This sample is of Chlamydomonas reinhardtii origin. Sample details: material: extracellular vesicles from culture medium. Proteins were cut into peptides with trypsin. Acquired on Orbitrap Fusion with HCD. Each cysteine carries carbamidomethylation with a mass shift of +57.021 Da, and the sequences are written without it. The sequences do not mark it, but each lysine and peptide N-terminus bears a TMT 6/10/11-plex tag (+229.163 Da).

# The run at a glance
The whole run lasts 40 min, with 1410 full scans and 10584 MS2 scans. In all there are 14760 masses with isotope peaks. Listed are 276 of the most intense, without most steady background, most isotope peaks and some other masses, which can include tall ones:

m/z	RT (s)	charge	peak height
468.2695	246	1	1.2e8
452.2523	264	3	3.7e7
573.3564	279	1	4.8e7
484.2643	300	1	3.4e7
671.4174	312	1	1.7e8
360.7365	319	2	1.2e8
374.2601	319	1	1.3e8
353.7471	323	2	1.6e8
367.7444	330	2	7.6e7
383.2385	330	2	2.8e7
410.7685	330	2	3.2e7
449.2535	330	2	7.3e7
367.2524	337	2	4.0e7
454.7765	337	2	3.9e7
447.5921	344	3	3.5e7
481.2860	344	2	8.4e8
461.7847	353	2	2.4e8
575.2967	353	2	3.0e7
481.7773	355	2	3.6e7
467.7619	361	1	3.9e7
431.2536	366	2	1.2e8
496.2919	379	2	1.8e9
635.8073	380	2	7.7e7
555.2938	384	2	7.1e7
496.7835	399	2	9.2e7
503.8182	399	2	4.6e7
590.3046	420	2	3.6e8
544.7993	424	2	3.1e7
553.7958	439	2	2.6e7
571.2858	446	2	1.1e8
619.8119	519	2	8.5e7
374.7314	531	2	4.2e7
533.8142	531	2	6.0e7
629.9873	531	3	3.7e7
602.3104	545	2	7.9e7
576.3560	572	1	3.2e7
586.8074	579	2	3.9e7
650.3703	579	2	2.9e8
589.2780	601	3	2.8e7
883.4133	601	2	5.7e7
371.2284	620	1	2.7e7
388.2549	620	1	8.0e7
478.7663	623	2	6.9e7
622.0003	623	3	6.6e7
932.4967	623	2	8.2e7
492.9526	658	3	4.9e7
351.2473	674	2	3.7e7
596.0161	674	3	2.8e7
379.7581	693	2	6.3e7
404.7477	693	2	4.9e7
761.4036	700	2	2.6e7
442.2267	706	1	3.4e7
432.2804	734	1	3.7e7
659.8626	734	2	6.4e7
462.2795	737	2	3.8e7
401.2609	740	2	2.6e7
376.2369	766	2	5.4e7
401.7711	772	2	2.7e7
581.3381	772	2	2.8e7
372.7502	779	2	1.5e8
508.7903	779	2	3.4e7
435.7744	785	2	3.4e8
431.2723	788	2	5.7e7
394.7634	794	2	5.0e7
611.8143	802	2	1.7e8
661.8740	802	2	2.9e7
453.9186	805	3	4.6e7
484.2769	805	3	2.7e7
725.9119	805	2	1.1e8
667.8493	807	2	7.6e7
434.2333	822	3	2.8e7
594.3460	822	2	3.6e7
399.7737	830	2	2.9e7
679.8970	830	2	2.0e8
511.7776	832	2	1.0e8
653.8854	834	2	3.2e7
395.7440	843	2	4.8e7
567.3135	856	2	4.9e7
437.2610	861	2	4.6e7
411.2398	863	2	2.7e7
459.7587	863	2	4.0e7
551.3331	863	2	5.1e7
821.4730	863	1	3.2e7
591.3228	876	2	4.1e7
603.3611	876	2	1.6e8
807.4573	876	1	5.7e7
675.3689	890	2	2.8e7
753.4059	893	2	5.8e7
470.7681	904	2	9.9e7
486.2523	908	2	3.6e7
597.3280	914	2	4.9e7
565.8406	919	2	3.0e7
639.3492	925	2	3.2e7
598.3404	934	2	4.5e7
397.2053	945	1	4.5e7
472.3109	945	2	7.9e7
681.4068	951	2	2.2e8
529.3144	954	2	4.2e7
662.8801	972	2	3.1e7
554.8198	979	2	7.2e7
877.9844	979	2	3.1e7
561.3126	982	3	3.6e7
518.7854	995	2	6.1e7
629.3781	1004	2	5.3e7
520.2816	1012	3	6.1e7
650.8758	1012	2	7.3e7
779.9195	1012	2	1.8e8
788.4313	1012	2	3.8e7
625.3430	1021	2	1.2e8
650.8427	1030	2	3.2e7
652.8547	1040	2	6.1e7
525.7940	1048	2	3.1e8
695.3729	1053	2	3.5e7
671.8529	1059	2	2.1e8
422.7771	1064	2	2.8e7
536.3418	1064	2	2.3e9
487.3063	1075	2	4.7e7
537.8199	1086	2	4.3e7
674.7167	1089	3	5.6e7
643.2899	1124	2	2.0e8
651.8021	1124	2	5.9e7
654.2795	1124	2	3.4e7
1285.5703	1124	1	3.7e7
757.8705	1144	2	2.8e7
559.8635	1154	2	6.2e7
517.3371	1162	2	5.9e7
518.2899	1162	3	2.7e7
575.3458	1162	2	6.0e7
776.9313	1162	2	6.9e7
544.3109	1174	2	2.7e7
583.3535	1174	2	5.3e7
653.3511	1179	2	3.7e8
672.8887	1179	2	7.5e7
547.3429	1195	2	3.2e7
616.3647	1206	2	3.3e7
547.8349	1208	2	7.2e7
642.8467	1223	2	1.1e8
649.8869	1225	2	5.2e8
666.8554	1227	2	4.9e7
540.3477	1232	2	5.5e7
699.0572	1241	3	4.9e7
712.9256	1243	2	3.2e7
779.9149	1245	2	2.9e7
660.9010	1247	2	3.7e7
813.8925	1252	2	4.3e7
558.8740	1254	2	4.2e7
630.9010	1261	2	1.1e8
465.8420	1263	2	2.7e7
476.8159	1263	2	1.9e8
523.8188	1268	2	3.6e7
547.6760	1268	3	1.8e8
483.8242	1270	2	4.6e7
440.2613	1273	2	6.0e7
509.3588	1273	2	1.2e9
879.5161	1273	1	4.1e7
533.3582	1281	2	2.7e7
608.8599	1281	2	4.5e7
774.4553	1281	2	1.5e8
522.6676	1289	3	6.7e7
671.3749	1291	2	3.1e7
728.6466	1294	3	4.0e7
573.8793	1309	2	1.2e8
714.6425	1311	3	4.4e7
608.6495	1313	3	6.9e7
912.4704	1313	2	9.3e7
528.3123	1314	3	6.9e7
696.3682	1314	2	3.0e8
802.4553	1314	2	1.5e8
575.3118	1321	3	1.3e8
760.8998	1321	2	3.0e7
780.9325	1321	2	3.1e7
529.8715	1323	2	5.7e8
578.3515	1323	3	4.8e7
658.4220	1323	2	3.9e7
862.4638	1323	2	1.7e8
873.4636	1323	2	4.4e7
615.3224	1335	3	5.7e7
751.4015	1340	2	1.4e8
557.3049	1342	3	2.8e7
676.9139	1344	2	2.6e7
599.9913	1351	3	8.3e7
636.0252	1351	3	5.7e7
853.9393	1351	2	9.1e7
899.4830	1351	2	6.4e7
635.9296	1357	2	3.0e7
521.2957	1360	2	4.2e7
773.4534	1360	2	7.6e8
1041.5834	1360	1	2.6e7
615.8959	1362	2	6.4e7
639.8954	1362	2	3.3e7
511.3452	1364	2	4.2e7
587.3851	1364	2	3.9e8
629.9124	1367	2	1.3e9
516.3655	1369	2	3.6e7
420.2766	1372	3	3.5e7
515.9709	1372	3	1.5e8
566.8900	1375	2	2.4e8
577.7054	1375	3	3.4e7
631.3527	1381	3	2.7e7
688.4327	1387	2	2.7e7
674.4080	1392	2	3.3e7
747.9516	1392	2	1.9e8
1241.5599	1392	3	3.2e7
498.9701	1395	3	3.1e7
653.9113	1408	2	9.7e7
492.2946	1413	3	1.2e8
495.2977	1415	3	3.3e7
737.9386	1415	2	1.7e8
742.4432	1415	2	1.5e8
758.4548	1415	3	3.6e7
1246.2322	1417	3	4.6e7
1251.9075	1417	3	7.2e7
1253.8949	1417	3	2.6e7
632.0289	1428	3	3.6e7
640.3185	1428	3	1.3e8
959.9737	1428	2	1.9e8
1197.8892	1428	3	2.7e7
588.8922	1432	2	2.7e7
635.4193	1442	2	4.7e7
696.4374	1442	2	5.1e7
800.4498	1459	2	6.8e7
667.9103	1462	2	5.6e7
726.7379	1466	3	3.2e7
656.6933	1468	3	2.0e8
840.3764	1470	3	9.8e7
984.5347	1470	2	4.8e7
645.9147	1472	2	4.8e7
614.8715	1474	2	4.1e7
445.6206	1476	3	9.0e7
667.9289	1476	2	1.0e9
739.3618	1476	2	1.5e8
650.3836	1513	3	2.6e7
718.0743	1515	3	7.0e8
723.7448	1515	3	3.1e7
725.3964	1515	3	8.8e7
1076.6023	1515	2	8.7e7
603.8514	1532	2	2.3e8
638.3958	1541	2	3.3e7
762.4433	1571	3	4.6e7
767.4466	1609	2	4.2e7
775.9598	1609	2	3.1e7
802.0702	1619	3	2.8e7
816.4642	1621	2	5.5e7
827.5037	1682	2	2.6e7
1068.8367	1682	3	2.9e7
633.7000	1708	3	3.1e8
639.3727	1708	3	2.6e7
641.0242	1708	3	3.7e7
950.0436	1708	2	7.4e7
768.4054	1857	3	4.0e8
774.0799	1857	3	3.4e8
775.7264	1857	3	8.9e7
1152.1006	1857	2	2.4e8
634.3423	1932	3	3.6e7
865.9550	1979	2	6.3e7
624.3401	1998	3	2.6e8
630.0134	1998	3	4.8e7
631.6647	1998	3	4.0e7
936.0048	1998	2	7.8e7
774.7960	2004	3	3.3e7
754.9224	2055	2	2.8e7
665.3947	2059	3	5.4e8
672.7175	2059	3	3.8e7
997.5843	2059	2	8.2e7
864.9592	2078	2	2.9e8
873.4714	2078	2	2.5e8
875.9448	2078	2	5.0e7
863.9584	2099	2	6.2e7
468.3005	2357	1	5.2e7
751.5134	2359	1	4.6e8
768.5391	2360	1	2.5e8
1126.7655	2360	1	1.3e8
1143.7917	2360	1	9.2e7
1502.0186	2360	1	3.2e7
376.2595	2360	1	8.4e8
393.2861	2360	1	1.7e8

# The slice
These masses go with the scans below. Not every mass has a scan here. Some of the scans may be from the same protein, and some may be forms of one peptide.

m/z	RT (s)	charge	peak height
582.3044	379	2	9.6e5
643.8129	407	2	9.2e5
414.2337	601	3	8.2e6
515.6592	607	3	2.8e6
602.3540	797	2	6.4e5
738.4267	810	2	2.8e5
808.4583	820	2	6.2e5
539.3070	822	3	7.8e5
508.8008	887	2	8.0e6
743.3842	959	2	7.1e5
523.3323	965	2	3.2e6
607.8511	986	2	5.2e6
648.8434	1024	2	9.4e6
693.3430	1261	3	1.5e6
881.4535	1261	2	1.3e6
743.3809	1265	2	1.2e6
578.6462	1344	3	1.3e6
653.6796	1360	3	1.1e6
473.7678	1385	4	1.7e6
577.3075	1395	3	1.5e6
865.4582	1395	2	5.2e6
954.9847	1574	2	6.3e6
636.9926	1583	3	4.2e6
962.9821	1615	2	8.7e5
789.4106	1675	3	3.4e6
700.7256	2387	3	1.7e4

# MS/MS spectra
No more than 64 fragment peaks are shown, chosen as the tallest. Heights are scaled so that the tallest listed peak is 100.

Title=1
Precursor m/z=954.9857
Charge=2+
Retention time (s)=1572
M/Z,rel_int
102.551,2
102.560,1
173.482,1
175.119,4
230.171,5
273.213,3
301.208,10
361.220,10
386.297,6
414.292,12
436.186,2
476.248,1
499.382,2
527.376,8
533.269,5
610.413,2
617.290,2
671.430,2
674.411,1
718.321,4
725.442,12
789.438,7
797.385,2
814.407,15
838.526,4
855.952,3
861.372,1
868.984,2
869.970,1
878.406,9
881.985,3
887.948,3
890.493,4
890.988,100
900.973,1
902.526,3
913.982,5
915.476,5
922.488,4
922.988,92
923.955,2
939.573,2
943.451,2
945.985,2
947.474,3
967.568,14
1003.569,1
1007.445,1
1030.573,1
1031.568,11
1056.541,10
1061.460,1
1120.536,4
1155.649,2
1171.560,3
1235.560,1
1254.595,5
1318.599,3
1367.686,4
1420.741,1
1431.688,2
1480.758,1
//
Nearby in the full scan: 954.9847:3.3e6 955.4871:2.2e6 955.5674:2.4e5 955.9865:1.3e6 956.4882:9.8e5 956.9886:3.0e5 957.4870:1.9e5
What each peak is: y1 = 175.119, intact tag = 230.171, a1 = 273.213, b1 = 301.208, y3 = 361.220, a2 = 386.297, b2 = 414.292, y4 = 476.248, a3 = 499.382, b3 = 527.376, b4-CH4SO = 610.413, b4 = 674.411, b5-CH4SO = 725.442, b5 = 789.438, y8-CH4SO = 814.407, b6-CH4SO = 838.526, y8-NH3 = 861.372, y8 = 878.406, b6 = 902.526, p-CH4SO++ = 922.988, y9-CH4SO = 943.451, p-H2O++ = 945.985, b7-CH4SO = 967.568, a7 = 1003.569, y9 = 1007.445, b7 = 1031.568, y10-CH4SO = 1056.541, y10 = 1120.536, y11-CH4SO = 1171.560, y11 = 1235.560, y12-CH4SO = 1318.599, y13-CH4SO = 1431.688
Putative peptide: AILM(ox)DLEPGTM(ox)DSVR
Est. probability: 99%

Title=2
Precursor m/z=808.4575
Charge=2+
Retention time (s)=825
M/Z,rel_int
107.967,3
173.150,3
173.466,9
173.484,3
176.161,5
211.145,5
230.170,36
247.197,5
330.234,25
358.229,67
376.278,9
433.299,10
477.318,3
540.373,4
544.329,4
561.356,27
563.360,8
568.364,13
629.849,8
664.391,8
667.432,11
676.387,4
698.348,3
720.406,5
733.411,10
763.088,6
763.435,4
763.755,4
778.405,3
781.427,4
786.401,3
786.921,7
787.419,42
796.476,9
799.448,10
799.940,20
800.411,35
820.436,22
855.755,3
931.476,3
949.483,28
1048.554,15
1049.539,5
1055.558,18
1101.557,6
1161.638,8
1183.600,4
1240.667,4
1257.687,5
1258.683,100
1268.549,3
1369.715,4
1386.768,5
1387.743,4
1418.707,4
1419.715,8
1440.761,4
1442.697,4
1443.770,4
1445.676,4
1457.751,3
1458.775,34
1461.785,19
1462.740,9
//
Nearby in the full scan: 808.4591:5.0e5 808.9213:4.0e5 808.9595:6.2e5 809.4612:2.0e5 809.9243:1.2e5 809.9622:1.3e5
What each peak is: int PL = 211.145, intact tag = 230.170, a1 = 330.234, b1 = 358.229, y1 = 376.278, y2 = 433.299, a3 = 540.373, y3-NH3 = 544.329, y3 = 561.356, b3 = 568.364, y10++ = 629.849, b4 = 667.432, y4 = 676.387, y5 = 733.411, b5 = 796.476, p-H2O++ = 799.448, p-NH3++ = 799.940, y6 = 820.436, y7-H2O = 931.476, y7 = 949.483, y8 = 1048.554, b8 = 1055.558, y9 = 1161.638, b9 = 1183.600, y10-H2O = 1240.667, y10 = 1258.683
Putative peptide: QPLVESGDQGK
Est. probability: 99%

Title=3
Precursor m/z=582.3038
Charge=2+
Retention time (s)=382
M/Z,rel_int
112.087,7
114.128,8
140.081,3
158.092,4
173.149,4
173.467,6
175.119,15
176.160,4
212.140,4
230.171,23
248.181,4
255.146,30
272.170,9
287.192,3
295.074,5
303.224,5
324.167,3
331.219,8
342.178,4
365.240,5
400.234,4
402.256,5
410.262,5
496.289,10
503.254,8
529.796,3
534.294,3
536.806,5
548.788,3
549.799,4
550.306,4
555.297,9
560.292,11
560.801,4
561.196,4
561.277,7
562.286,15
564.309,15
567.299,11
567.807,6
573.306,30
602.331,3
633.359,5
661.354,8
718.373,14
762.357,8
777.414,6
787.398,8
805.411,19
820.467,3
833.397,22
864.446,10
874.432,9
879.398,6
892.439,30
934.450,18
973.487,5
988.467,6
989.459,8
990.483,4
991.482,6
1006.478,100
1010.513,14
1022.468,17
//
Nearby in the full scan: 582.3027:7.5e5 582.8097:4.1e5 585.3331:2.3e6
What each peak is: Imm-R-NH3 = 112.087, y1-NH3 = 158.092, y1 = 175.119, intact tag = 230.171, y2-NH3 = 255.146, y2 = 272.170, a1 = 303.224, b1 = 331.219, y3-NH3 = 342.178, b2 = 402.256, y5 = 503.254, a3 = 534.294, b3 = 562.286, p-H2O++ = 573.306, y6 = 602.331, a4 = 633.359, b4 = 661.354, b5 = 718.373, y7 = 762.357, a6 = 777.414, b6-H2O = 787.398, b6 = 805.411, y8 = 833.397, a7 = 864.446, b7-H2O = 874.432, b7 = 892.439
Putative peptide: TACVGSSPR
Est. probability: 99%

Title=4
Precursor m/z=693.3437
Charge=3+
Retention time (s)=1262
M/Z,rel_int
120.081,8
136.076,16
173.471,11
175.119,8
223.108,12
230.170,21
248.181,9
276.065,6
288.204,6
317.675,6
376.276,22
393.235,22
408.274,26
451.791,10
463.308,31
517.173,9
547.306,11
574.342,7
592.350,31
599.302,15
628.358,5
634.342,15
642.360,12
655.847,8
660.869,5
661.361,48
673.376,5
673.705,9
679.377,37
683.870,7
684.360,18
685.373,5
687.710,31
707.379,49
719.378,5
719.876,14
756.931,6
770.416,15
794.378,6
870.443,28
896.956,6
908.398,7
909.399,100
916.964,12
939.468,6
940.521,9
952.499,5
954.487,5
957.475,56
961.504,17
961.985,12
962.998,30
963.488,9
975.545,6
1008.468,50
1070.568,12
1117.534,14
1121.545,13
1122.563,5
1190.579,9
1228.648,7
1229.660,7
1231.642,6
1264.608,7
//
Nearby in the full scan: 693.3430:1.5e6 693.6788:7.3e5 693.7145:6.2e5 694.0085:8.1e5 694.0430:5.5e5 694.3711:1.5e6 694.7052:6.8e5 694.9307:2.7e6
What each peak is: Imm-Y = 136.076, intact tag = 230.170, int CD = 276.065, y1 = 376.276, b1 = 393.235, y2 = 463.308, int PGSCD = 517.173, b3 = 547.306, y3-H2O = 574.342, y3 = 592.350, b4 = 634.342, y4 = 707.379, b5 = 794.378, y5 = 870.443, b6 = 909.399, y6-H2O = 939.468, y6 = 957.475, b7 = 1008.468, y7 = 1070.568, b8 = 1121.545, b9-H2O = 1190.579
Putative peptide: YPGSCDVISYDESK
Est. probability: 99%

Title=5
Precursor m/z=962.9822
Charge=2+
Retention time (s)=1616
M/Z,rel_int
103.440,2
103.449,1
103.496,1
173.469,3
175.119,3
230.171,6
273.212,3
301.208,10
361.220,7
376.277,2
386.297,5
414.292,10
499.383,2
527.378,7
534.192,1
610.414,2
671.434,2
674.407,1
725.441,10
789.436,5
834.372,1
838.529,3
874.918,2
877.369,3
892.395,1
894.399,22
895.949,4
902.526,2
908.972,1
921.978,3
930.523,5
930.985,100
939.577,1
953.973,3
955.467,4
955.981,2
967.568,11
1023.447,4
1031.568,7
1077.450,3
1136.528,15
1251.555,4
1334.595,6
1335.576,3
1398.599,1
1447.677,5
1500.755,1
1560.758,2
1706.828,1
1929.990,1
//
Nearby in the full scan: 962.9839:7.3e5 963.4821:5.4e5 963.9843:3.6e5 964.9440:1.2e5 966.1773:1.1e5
Relative to scan 1, the neutral mass is about 15.99 Da heavier. Shared peaks include that scan's b2, b3, b4, b5, b6, b7, y1 and y3. Shifted by that mass: scan 1's y8 to 894.399, y9 to 1023.447, y10 to 1136.528, y11 to 1251.555.
What each peak is: y1 = 175.119, intact tag = 230.171, a1 = 273.212, b1 = 301.208, y3 = 361.220, a2 = 386.297, b2 = 414.292, a3 = 499.383, b3 = 527.378, int PGTM(diox)D = 534.192, b4-CH4SO = 610.414, b4 = 674.407, b5-CH4SO = 725.441, b5 = 789.436, b6-CH4SO = 838.529, y8-NH3 = 877.369, y8 = 894.399, b6 = 902.526, p-CH4SO++ = 930.985, p-H2O++ = 953.973, b7-CH4SO = 967.568, y9 = 1023.447, b7 = 1031.568, y10 = 1136.528, y11 = 1251.555, y12-CH4SO = 1334.595, y12 = 1398.599, y13-CH4SO = 1447.677, b12-CH4SO = 1500.755, y14-CH4SO = 1560.758
Putative peptide: AILM(ox)DLEPGTM(diox)DSVR
Est. probability: 85%

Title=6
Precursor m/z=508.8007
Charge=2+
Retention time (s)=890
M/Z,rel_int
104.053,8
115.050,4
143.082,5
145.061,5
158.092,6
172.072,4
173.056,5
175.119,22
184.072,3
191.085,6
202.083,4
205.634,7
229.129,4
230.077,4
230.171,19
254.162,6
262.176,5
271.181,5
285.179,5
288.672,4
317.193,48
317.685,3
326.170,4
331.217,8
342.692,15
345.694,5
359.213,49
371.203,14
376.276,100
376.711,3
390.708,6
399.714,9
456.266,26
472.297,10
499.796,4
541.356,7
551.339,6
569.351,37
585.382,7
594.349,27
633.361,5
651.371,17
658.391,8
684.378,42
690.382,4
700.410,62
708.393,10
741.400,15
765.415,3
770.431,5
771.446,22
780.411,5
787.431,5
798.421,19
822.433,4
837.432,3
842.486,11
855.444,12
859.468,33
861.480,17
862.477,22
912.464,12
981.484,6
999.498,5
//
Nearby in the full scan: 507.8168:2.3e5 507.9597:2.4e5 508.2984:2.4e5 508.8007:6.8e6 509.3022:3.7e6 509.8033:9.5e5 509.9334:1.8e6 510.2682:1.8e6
What each peak is: y1-NH3 = 158.092, y1 = 175.119, y2-NH3 = 229.129, intact tag = 230.171, y3 = 317.193, a1 = 331.217, b1 = 359.213, b2 = 472.297, p-H2O++ = 499.796, b3 = 585.382, y6 = 658.391, b4 = 700.410, b5 = 771.446, b6 = 842.486
Putative peptide: EILDAAR
Est. probability: 75%
Competing matches: ELLDAAR, 25%
Mass alone cannot separate the I and L versions.

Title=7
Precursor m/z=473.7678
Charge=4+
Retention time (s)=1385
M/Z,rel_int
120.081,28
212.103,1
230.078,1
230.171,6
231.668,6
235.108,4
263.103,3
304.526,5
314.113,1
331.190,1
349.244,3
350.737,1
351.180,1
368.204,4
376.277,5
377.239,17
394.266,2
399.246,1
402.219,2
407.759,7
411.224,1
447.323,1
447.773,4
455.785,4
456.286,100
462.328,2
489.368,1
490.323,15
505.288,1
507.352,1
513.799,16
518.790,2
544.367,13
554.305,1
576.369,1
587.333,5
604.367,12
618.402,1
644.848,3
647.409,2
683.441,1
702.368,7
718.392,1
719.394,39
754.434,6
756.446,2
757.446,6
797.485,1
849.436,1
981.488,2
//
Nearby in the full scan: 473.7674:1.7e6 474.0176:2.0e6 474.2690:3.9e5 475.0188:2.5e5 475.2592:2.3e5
What each peak is: Imm-F = 120.081, int PN = 212.103, int ND = 230.078, intact tag = 230.171, int DF-CO = 235.108, int DF = 263.103, y6+++ = 304.526, a1 = 349.244, y4++ = 350.737, int PNR = 368.204, y1 = 376.277, b1 = 377.239, y5-NH3++ = 399.246, y5++ = 407.759, y6-NH3++ = 447.773, y6++ = 456.286, a2 = 462.328, b2 = 490.323, y7-NH3++ = 505.288, y7++ = 513.799, y3 = 544.367, a3 = 576.369, y8++ = 587.333, b3 = 604.367, y9++ = 644.848, y4-NH3 = 683.441, b4-NH3 = 702.368, b4 = 719.394, y5-NH3 = 797.485, b5-NH3 = 849.436, b6 = 981.488
Putative peptide: FINDFDPNRPAK
Est. probability: 99%

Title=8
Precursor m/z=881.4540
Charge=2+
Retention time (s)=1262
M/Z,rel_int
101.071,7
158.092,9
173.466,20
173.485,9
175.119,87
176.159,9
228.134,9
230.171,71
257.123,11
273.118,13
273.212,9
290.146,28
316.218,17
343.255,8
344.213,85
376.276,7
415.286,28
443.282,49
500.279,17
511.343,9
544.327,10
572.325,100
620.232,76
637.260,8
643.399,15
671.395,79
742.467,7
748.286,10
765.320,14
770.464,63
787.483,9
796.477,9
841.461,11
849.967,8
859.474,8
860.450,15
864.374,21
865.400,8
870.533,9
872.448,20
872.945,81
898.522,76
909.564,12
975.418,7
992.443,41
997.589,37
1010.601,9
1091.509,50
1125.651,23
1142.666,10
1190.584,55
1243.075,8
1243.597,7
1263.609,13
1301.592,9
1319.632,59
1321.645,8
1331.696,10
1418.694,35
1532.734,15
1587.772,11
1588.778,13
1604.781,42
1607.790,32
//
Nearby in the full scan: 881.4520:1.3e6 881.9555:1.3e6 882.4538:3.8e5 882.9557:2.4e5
What each peak is: Imm-Q = 101.071, y1-NH3 = 158.092, y1 = 175.119, int VQ = 228.134, intact tag = 230.171, y2-NH3 = 273.118, y2 = 290.146, a1 = 316.218, b1 = 344.213, a2 = 415.286, b2 = 443.282, a3 = 544.327, b3 = 572.325, y4-NH3 = 620.232, y4 = 637.260, a4 = 643.399, b4 = 671.395, a5 = 742.467, y5-NH3 = 748.286, y5 = 765.320, b5 = 770.464, p-H2O++ = 872.448, p-NH3++ = 872.945, b6 = 898.522, y7-NH3 = 975.418, y7 = 992.443, b7 = 997.589, y8 = 1091.509, b8 = 1125.651, y9 = 1190.584, y10 = 1319.632, y11 = 1418.694, b11 = 1587.772, b11 13C = 1588.778
Putative peptide: NVEVVQVQW(diox)EDR
Est. probability: 90%

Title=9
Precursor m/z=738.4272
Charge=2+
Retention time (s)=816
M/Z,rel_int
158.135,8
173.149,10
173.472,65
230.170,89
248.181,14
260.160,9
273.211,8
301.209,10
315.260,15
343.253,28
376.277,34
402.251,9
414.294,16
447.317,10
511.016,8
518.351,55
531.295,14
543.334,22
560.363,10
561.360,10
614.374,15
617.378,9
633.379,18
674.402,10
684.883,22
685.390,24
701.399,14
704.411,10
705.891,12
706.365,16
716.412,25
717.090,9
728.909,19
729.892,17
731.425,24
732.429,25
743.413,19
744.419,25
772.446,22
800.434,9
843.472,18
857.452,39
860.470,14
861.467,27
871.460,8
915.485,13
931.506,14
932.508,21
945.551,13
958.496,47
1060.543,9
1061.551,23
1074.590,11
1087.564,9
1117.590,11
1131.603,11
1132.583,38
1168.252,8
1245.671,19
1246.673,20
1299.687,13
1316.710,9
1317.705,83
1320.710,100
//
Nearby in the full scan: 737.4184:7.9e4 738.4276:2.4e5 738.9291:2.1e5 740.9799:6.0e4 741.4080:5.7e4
What each peak is: intact tag = 230.170, a1 = 273.211, b1 = 301.209, y1 = 376.277, a2 = 402.251, y2 = 447.317, y3 = 518.351, b3 = 531.295, y4 = 633.379, b5 = 701.399, y5 = 704.411, b6 = 772.446, b7 = 843.472, y8 = 945.551, b8 = 958.496
Putative peptide: AETAVAADAAK
Est. probability: 55%
Competing matches: AETAVAAADAK, 20%
The order of two neighbouring residues is in doubt.

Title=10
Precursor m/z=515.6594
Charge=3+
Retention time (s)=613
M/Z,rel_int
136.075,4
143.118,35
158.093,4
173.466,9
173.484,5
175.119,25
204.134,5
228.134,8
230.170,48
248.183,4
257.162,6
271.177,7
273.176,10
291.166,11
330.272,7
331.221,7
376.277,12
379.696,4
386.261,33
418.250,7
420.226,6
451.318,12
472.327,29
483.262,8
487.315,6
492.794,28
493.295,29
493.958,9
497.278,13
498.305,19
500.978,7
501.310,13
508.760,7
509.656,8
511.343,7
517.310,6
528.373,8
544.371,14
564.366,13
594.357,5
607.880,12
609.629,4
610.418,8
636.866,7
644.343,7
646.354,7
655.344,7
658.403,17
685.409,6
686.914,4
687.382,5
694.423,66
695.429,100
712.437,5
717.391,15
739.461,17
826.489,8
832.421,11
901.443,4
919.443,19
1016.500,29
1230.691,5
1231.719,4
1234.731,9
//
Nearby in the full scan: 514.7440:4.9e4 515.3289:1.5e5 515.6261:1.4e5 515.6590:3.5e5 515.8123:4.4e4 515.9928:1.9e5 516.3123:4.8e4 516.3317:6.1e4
What each peak is: intact tag = 230.170, b1 = 331.221, y1 = 376.277, b2 = 418.250, y4++ = 451.318, a3 = 487.315, b5-NH3++ = 492.794, b5-NH3++ 13C = 493.295, b5++ = 501.310, p-H2O+++ = 509.656, y3 = 544.371, y6++ = 564.366, y7++ = 607.880, b4 = 644.343
Putative peptide: TSPEKPAK
Est. probability: 65%

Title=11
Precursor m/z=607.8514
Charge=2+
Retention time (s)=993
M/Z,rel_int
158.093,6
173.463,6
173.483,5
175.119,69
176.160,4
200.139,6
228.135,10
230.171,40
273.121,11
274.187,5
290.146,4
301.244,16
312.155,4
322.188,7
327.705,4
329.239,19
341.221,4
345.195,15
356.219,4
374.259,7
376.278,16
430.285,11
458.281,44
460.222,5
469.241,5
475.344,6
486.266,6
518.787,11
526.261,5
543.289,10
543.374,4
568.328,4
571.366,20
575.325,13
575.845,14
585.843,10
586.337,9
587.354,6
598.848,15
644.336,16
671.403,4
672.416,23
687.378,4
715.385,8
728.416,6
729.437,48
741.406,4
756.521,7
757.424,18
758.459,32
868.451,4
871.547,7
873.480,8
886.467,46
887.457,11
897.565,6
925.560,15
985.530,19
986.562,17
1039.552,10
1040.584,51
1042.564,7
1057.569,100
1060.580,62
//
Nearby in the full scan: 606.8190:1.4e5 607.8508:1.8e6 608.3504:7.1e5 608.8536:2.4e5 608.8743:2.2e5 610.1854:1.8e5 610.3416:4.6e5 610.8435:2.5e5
What each peak is: y1-NH3 = 158.093, y1 = 175.119, intact tag = 230.171, y2-NH3 = 273.121, y2 = 290.146, a1 = 301.244, int PVD = 312.155, b1 = 329.239, a2 = 430.285, b2 = 458.281, y4-NH3 = 469.241, y4 = 486.266, y5-NH3 = 526.261, y5 = 543.289, a3 = 543.374, b3 = 571.366, p-H2O++ = 598.848, y6 = 644.336, b4 = 672.416, b5 = 729.437, y7 = 757.424, y8-H2O = 868.451, y8 = 886.467, a7 = 897.565, b7 = 925.560, b8 = 1040.584
Putative peptide: VEITGPVDR
Est. probability: 99%

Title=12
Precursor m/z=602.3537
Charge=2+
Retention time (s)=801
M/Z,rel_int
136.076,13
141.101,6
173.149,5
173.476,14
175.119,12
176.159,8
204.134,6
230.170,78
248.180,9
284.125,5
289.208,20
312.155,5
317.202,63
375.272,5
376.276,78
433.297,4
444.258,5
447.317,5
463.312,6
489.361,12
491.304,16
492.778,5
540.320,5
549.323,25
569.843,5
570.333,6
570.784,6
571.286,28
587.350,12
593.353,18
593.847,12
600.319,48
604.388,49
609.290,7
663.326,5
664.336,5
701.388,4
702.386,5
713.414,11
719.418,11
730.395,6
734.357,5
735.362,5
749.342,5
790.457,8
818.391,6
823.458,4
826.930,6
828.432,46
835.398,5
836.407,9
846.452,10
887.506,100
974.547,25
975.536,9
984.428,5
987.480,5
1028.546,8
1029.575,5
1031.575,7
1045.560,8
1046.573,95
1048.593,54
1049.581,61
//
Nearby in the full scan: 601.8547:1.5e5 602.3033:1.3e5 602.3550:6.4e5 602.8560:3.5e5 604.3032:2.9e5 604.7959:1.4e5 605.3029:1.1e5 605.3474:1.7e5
What each peak is: intact tag = 230.170, int PAD = 284.125, a1 = 289.208, b1 = 317.202, y1 = 376.276, y6++ = 444.258, y2 = 491.304, p-H2O++ = 593.353, p-NH3++ = 593.847, b4 = 600.319, y3 = 604.388, y4-NH3 = 702.386, b5 = 713.414, y4 = 719.418, y5 = 790.457, b6 = 828.432, y6 = 887.506
Putative peptide: SPADIDK
Est. probability: 99%

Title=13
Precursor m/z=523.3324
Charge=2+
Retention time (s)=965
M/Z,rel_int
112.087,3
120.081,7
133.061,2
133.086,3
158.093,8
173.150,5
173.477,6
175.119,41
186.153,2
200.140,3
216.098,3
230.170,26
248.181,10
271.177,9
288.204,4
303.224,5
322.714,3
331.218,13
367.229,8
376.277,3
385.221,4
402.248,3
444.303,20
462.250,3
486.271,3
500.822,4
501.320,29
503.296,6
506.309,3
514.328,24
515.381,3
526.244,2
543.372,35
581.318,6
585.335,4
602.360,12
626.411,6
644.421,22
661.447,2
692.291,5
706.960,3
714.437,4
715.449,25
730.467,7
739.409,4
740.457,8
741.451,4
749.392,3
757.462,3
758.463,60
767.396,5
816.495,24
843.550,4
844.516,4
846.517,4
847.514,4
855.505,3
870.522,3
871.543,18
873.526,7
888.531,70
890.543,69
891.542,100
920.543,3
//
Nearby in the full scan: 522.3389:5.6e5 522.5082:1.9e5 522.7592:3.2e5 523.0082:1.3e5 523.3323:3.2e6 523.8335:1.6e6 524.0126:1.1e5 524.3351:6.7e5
What each peak is: Imm-R-NH3 = 112.087, y1-NH3 = 158.093, y1 = 175.119, intact tag = 230.170, y2-NH3 = 271.177, y2 = 288.204, a1 = 303.224, b1 = 331.218, y3-NH3 = 385.221, y3 = 402.248, b2 = 444.303, p-H2O++ = 514.328, y5-NH3 = 585.335, y5 = 602.360, b4-H2O = 626.411, b4 = 644.421, y6 = 715.449, a5 = 730.467, b5-H2O = 740.457, b5 = 758.463, a6 = 843.550, b6 = 871.543
Putative peptide: TLISNLR
Est. probability: 90%

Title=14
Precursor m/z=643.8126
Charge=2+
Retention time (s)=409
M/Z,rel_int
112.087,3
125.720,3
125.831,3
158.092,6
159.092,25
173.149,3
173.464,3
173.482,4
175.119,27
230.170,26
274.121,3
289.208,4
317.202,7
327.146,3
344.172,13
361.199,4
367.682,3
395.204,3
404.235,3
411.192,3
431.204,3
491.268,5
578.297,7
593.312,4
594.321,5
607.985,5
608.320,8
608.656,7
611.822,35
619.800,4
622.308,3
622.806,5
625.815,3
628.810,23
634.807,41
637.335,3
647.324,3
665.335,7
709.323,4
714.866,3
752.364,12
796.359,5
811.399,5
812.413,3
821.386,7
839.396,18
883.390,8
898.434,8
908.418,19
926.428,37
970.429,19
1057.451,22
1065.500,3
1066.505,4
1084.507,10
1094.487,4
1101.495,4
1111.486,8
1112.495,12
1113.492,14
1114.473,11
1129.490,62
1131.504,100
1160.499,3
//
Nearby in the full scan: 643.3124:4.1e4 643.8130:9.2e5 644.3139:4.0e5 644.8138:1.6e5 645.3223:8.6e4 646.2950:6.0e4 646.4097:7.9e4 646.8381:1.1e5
What each peak is: Imm-R-NH3 = 112.087, y1-NH3 = 158.092, Imm-W = 159.092, y1 = 175.119, intact tag = 230.170, int SW = 274.121, a1 = 289.208, b1 = 317.202, y2-NH3 = 344.172, y2 = 361.199, b2 = 404.235, y3-NH3 = 431.204, b3 = 491.268, b4 = 578.297, p-H2O++ = 634.807, a5 = 637.335, b5-H2O = 647.324, b5 = 665.335, y6 = 709.323, b6 = 752.364, y7 = 796.359, a7 = 811.399, b7-H2O = 821.386, b7 = 839.396, y8 = 883.390, a8 = 898.434, b8-H2O = 908.418, b8 = 926.428, y9 = 970.429, a9 = 1084.507, b9-H2O = 1094.487, b9 = 1112.495, b9 13C = 1113.492
Putative peptide: SSSSSSSSWR
Est. probability: 99%

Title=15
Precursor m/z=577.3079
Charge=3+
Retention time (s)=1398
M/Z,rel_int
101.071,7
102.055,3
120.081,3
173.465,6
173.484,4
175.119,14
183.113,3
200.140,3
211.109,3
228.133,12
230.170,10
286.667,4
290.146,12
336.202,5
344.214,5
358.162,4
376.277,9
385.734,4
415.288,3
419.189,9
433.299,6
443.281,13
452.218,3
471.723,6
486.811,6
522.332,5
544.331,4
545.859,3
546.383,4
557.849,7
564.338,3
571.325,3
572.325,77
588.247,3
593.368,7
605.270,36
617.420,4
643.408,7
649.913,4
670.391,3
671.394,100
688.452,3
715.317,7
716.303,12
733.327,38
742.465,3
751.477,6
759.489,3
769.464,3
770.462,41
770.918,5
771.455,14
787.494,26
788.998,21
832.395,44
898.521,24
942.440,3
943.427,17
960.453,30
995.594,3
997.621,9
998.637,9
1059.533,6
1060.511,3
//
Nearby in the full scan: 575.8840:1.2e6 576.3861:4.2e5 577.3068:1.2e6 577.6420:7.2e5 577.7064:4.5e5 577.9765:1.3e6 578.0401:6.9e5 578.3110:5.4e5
Compared with scan 8, the neutral mass is about 31.99 Da lighter. Recurring here: scan 8's b1, b2, b3, b4, b5, b6, y1 and y2. Shifted by that mass: scan 8's y4 to 605.270, y5 to 733.327, y7 to 960.453.
What each peak is: Imm-Q = 101.071, Imm-E = 102.055, y1 = 175.119, int VQ-CO = 200.140, int VQ = 228.133, intact tag = 230.170, y2 = 290.146, b1 = 344.214, y5-H2O++ = 358.162, a2 = 415.288, y3 = 419.189, b2 = 443.281, y7-H2O++ = 471.723, a3 = 544.331, b3 = 572.325, y4-NH3 = 588.247, y4 = 605.270, b4 = 671.394, y5-H2O = 715.317, y5-NH3 = 716.303, y5 = 733.327, a5 = 742.465, b5 = 770.462, y6 = 832.395, b6 = 898.521, y7-H2O = 942.440, y7-NH3 = 943.427, y7 = 960.453
Putative peptide: NVEVVQVQWEDR
Est. probability: 99%

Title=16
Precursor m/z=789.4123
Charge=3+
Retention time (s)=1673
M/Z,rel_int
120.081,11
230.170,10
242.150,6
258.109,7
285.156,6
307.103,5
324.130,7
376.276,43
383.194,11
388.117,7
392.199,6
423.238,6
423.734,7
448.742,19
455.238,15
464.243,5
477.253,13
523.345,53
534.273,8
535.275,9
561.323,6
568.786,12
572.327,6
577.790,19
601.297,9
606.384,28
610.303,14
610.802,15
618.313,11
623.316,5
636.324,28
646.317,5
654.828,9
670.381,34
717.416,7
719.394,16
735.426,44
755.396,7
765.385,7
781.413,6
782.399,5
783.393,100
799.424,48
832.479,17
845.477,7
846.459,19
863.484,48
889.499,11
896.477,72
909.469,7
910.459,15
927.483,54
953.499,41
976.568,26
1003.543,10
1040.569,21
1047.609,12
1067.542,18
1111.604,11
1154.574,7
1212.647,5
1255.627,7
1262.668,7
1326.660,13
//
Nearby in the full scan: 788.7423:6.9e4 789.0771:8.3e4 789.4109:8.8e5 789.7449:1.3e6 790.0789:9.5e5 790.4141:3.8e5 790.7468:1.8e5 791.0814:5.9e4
What each peak is: Imm-F = 120.081, intact tag = 230.170, int IQ = 242.150, int QE = 258.109, int IGN = 285.156, y1 = 376.276, y5-H2O++ = 455.238, b2 = 464.243, y2 = 523.345, b3 = 535.275, b4-CH4SO = 572.327, y3-CH4SO = 606.384, b4-H2O = 618.313, b4 = 636.324, y3 = 670.381, b5-CH4SO = 719.394, y4-CH4SO = 735.426, a5 = 755.396, b5-H2O = 765.385, y4-H2O = 781.413, y4-NH3 = 782.399, b5 = 783.393, y4 = 799.424, b6-CH4SO = 832.479, y5-CH4SO = 863.484, b7-CH4SO = 889.499, b6 = 896.477, y5-H2O = 909.469, y5-NH3 = 910.459, y5 = 927.483, b7 = 953.499, y6-CH4SO = 976.568, b8-CH4SO = 1003.543, y6 = 1040.569, y7-CH4SO = 1047.609, b8 = 1067.542, y7 = 1111.604, b9 = 1154.574, y8 = 1212.647, b10 = 1255.627, b11-CH4SO = 1262.668, b11 = 1326.660
Putative peptide: M(ox)SATFIGNSTAIQEM(ox)FK
Est. probability: 99%

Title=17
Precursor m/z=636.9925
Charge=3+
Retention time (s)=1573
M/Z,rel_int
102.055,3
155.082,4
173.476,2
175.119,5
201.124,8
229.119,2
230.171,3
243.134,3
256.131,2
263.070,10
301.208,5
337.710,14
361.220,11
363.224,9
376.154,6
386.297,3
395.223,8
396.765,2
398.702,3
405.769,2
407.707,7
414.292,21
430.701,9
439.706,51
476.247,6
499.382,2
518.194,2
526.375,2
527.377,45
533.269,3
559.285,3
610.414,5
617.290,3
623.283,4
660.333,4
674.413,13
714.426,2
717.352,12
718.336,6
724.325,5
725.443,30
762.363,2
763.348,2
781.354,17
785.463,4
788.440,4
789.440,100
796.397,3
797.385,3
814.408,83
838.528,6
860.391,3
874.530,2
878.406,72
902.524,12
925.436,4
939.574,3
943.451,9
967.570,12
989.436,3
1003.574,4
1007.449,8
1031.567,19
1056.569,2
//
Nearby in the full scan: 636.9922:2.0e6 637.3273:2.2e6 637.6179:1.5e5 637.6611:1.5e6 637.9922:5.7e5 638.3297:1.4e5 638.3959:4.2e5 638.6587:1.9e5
The same neutral mass as scan 1, in a different charge state and at about the same time. The peaks in common include that scan's b5, b6, b7, y1, y3, y4, y8 and y9.
What each peak is: Imm-E = 102.055, int PG = 155.082, y1 = 175.119, int DL-CO = 201.124, int DL = 229.119, intact tag = 230.171, int LE = 243.134, int PGT = 256.131, int M(ox)D = 263.070, b1 = 301.208, y3 = 361.220, int LM(ox)D = 376.154, a2 = 386.297, y8-CH4SO++ = 407.707, b2 = 414.292, y8-H2O++ = 430.701, y8++ = 439.706, y4 = 476.247, a3 = 499.382, int PGTM(ox)D = 518.194, b3 = 527.377, y5-CH4SO = 559.285, b4-CH4SO = 610.414, y5 = 623.283, y6-CH4SO = 660.333, b4 = 674.413, y7-CH4SO = 717.352, y6 = 724.325, b5-CH4SO = 725.443, y7-H2O = 763.348, y7 = 781.354, b5 = 789.440, y8-CH4SO = 814.408, b6-CH4SO = 838.528, y8-H2O = 860.391, a6 = 874.530, y8 = 878.406, b6 = 902.524, y9-CH4SO = 943.451, b7-CH4SO = 967.570, y9-H2O = 989.436, a7 = 1003.574, y9 = 1007.449, b7 = 1031.567
Putative peptide: AILM(ox)DLEPGTM(ox)DSVR
Est. probability: 99%

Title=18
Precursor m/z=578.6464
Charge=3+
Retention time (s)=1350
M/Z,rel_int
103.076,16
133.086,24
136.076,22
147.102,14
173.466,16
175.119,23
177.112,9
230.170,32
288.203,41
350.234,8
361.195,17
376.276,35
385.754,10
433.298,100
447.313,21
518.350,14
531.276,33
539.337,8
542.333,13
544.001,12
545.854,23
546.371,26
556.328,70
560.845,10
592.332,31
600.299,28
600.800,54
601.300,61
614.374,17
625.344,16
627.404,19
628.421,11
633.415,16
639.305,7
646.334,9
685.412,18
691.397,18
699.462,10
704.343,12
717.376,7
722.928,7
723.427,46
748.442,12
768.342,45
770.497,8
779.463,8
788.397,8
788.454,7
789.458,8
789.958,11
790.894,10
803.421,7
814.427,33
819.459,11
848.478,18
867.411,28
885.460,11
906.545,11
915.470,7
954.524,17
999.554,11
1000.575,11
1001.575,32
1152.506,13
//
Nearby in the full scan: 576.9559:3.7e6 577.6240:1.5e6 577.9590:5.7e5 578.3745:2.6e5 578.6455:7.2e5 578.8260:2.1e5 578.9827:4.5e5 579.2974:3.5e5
What each peak is: Imm-Y = 136.076, y1 = 175.119, intact tag = 230.170, y2 = 361.195, b3 = 592.332, y5 = 646.334, b4 = 691.397, y6 = 717.376, y7 = 814.427, b5 = 819.459, y8 = 915.470, b7-H2O = 999.554
Putative peptide: YAQVQTPAAVDWR
Est. probability: 90%

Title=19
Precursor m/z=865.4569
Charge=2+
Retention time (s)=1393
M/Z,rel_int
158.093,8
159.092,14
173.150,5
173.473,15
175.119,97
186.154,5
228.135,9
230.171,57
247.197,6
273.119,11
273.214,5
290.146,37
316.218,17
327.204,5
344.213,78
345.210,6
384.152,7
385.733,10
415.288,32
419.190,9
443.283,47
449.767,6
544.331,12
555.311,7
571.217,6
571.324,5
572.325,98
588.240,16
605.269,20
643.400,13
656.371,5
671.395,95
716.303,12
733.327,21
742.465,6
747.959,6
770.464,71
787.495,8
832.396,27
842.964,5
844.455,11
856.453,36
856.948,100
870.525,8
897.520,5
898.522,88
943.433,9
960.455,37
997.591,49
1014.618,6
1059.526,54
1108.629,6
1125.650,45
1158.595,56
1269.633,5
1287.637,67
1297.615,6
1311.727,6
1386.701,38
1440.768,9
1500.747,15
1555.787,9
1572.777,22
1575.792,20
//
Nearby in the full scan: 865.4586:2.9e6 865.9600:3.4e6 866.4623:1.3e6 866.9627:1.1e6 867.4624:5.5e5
The same neutral mass as scan 15, at another charge and at about the same time. Recurring here: that scan's b6, y1, y2, y3, y4, y5, y6 and y7.
What each peak is: y1-NH3 = 158.093, Imm-W = 159.092, y1 = 175.119, int VQ = 228.135, intact tag = 230.171, y2-NH3 = 273.119, y2 = 290.146, a1 = 316.218, int VVQ = 327.204, b1 = 344.213, a2 = 415.288, y3 = 419.190, b2 = 443.283, a3 = 544.331, b3 = 572.325, y4-NH3 = 588.240, y4 = 605.269, a4 = 643.400, b4 = 671.395, y5-NH3 = 716.303, y5 = 733.327, a5 = 742.465, b5 = 770.464, y6 = 832.396, p-H2O++ = 856.453, p-NH3++ = 856.948, a6 = 870.525, b6 = 898.522, y7-NH3 = 943.433, y7 = 960.455, b7 = 997.591, y8 = 1059.526, b8-NH3 = 1108.629, b8 = 1125.650, y9 = 1158.595, y10-H2O = 1269.633, y10 = 1287.637, b9 = 1311.727, y11 = 1386.701, b10 = 1440.768, b11 = 1555.787
Putative peptide: NVEVVQVQWEDR
Est. probability: 99%

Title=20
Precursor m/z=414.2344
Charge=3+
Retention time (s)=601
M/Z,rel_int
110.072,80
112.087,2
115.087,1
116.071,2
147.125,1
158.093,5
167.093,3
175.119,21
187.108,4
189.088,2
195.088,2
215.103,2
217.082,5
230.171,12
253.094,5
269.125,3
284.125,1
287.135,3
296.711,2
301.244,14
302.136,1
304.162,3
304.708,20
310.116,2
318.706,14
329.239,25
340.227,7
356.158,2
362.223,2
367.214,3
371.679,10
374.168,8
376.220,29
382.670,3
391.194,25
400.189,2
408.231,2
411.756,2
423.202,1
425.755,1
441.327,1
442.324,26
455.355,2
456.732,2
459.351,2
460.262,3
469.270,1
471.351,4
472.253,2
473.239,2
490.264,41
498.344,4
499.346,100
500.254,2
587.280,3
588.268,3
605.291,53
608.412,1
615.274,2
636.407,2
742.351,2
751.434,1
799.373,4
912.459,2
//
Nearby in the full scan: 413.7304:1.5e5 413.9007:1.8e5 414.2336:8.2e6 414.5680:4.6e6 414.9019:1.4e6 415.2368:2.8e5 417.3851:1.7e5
What each peak is: Imm-H = 110.072, Imm-R-NH3 = 112.087, y1-NH3 = 158.093, int GH-CO = 167.093, y1 = 175.119, int VS = 187.108, int SE-CO = 189.088, int GH = 195.088, int DV = 215.103, int SE = 217.082, intact tag = 230.171, int HD = 253.094, int DVS-H2O = 284.125, y2-NH3 = 287.135, a1 = 301.244, int DVS = 302.136, y2 = 304.162, int GHD = 310.116, b4++ = 318.706, b1 = 329.239, b5-H2O++ = 367.214, y6++ = 371.679, y3-NH3 = 374.168, b5++ = 376.220, y3 = 391.194, y7++ = 400.189, p-H2O+++ = 408.231, int LGHD = 423.202, b6++ = 425.755, b2 = 442.324, y8++ = 456.732, b7-H2O++ = 460.262, b7++ = 469.270, a3 = 471.351, y4-H2O = 472.253, y4-NH3 = 473.239, y4 = 490.264, b3 = 499.346, y5-H2O = 587.280, y5-NH3 = 588.268, y5 = 605.291, a4 = 608.412, b4 = 636.407, y6 = 742.351, b5 = 751.434, y7 = 799.373, y8 = 912.459
Putative peptide: VLGHDVSER
Est. probability: 99%

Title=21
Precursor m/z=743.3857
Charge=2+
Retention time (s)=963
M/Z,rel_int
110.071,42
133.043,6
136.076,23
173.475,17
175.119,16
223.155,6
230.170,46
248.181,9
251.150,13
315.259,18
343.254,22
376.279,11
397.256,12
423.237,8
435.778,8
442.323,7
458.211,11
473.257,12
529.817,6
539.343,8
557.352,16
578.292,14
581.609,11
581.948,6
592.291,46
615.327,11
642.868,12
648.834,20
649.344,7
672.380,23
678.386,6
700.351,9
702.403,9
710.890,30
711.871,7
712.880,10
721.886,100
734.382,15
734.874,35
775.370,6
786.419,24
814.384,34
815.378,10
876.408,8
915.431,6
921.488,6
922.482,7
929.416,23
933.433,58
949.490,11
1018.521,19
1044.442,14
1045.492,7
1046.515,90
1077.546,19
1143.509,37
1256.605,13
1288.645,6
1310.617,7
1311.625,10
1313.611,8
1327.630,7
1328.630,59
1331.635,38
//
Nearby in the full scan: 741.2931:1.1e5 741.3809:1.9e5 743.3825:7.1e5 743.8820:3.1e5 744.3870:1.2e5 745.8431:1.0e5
What each peak is: Imm-Y = 136.076, y1 = 175.119, intact tag = 230.170, a1 = 315.259, b1 = 343.254, b2 = 442.323, b3-H2O = 539.343, b3 = 557.352, b4 = 672.380, y5 = 700.351, p-H2O++ = 734.382, p-NH3++ = 734.874, b5 = 786.419, y6 = 814.384, a6 = 921.488, y7 = 929.416, b6 = 949.490, y8 = 1044.442, b7 = 1077.546, y9 = 1143.509
Putative peptide: IVN(deam)DNYQYAR
Est. probability: 90%

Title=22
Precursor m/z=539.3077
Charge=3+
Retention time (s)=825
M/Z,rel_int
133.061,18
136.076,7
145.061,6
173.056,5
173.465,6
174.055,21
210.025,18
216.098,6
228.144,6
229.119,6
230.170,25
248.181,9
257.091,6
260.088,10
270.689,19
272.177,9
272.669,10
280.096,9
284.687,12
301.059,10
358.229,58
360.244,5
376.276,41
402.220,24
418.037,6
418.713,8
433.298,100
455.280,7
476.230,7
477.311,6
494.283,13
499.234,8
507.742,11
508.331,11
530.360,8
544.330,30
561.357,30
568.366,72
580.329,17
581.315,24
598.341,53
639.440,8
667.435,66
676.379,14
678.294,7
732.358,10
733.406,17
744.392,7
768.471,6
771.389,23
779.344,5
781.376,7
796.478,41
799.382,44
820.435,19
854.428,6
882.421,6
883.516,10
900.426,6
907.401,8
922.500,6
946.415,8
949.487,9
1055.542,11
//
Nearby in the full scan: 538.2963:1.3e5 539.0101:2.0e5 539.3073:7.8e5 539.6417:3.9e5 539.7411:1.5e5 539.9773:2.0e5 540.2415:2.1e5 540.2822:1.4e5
The same neutral mass as scan 2, in a different charge state and at about the same time. Recurring here: that scan's b5, y1, y2, y3, y4, y5, y6 and y7.
What each peak is: int SG = 145.061, int GD = 173.056, int VE = 229.119, intact tag = 230.170, int SGD = 260.088, y3-NH3++ = 272.669, b1 = 358.229, y1 = 376.276, y2 = 433.298, b2 = 455.280, y3-NH3 = 544.330, y3 = 561.357, b3 = 568.366, y9++ = 581.315, a4 = 639.440, b4 = 667.435, y4 = 676.379, y5 = 733.406, b5 = 796.478, y6 = 820.435, b6 = 883.516, y7 = 949.487
Putative peptide: QPLVESGDQGK
Est. probability: 99%

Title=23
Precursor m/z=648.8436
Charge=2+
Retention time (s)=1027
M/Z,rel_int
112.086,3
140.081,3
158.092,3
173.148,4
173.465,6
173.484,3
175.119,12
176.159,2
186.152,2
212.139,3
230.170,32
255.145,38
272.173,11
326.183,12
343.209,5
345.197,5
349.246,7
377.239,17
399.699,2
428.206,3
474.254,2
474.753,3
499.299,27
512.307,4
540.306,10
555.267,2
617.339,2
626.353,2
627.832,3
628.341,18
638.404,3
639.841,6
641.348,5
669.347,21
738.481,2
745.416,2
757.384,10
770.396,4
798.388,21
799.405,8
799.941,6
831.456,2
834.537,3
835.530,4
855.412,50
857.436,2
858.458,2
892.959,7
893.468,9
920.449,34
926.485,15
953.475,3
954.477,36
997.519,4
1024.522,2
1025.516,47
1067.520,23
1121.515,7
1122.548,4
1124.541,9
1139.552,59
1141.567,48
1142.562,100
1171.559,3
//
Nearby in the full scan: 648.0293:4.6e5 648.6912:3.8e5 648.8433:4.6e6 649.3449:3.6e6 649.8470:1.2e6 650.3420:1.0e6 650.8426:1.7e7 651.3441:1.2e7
What each peak is: Imm-R-NH3 = 112.086, y1-NH3 = 158.092, y1 = 175.119, intact tag = 230.170, y2-NH3 = 255.145, y2 = 272.173, y3-NH3 = 326.183, y3 = 343.209, a1 = 349.246, b1 = 377.239, y5 = 499.299, a2 = 512.307, b2 = 540.306, y6 = 628.341, p-H2O++ = 639.841, a3 = 641.348, b3 = 669.347, y7 = 757.384, a4 = 770.396, b4 = 798.388, b5 = 855.412, y8 = 920.449, a6 = 926.485, b6 = 954.477, a7 = 997.519, b7 = 1025.516
Putative peptide: FYEEGVAPR
Est. probability: 99%

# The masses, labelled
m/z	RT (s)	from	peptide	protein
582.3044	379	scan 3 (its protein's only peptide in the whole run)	TACVGSSPR	ENTH domain-containing protein (A0A2K3DEC1) (rests on one peptide)
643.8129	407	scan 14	SSSSSSSSWR	Granulins domain-containing protein (A8I5R9)
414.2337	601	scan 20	VLGHDVSER	Pherophorin domain-containing protein (A0A2K3DNE7)
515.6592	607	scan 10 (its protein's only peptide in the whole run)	TSPEKPAK (uncertain)	Uncharacterized protein (A0A2K3DWI8), if the peptide is right (rests on one peptide)
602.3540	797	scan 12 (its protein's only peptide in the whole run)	SPADIDK	Uncharacterized protein (A0A2K3D789) (rests on one peptide)
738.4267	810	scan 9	AETAVAADAAK (uncertain)	-
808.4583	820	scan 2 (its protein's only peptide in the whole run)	QPLVESGDQGK	Sugar phosphate transporter domain-containing protein (A0A2K3E2N2) (rests on one peptide)
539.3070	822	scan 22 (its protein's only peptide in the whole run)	QPLVESGDQGK	Sugar phosphate transporter domain-containing protein (A0A2K3E2N2) (rests on one peptide)
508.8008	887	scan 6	EILDAAR (I or L uncertain)	Nucleolar protein 56 (A0A2K3D4E7)
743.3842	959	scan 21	IVN(deam)DNYQYAR	Nucleolar protein 56 (A0A2K3D4E7)
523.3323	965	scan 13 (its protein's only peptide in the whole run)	TLISNLR	ATP-dependent DNA ligase family profile domain-containing protein (A0A2K3DP21) (rests on one peptide)
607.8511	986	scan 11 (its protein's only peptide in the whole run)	VEITGPVDR	MS1 (rests on one peptide)
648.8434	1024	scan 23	FYEEGVAPR	Nucleolar protein 56 (A0A2K3D4E7)
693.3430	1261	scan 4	YPGSCDVISYDESK	Pherophorin domain-containing protein (A0A2K3DNE7)
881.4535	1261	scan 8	NVEVVQVQW(diox)EDR	Pherophorin domain-containing protein (A0A2K3DNE7)
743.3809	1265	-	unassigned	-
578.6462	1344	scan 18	YAQVQTPAAVDWR	Granulins domain-containing protein (A8I5R9)
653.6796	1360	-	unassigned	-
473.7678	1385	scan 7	FINDFDPNRPAK	Pherophorin domain-containing protein (A0A2K3DNE7)
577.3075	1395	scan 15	NVEVVQVQWEDR	Pherophorin domain-containing protein (A0A2K3DNE7)
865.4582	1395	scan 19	NVEVVQVQWEDR	Pherophorin domain-containing protein (A0A2K3DNE7)
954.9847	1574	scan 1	AILM(ox)DLEPGTM(ox)DSVR	TUBB1
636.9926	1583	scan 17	AILM(ox)DLEPGTM(ox)DSVR	TUBB1
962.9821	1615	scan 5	AILM(ox)DLEPGTM(diox)DSVR	TUBB1
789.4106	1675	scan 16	M(ox)SATFIGNSTAIQEM(ox)FK	TUBB1
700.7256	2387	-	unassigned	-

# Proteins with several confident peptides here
- Scans 1, 5, 16 and 17: 2 peptides of Tubulin beta-1/beta-2 chain (TUBB1, P04690). These scans cover residues 63-77 and 363-379 of its 443 residues.
- Scans 4, 7, 8, 15, 19 and 20: 4 peptides of Pherophorin domain-containing protein (CHLRE_06g272250v5, A0A2K3DNE7). These scans cover residues 126-134, 174-187, 482-493 and 517-528 of its 758 residues.
- Scans 6, 21 and 23: 3 peptides of Nucleolar protein 56 (CHLRE_12g525200v5, A0A2K3D4E7). These scans cover residues 205-214, 245-251 and 409-417 of its 503 residues.
- Scans 14 and 18: 2 peptides of Granulins domain-containing protein (CHLRE_05g247851v5, A8I5R9). These scans cover residues 118-140 of its 498 residues.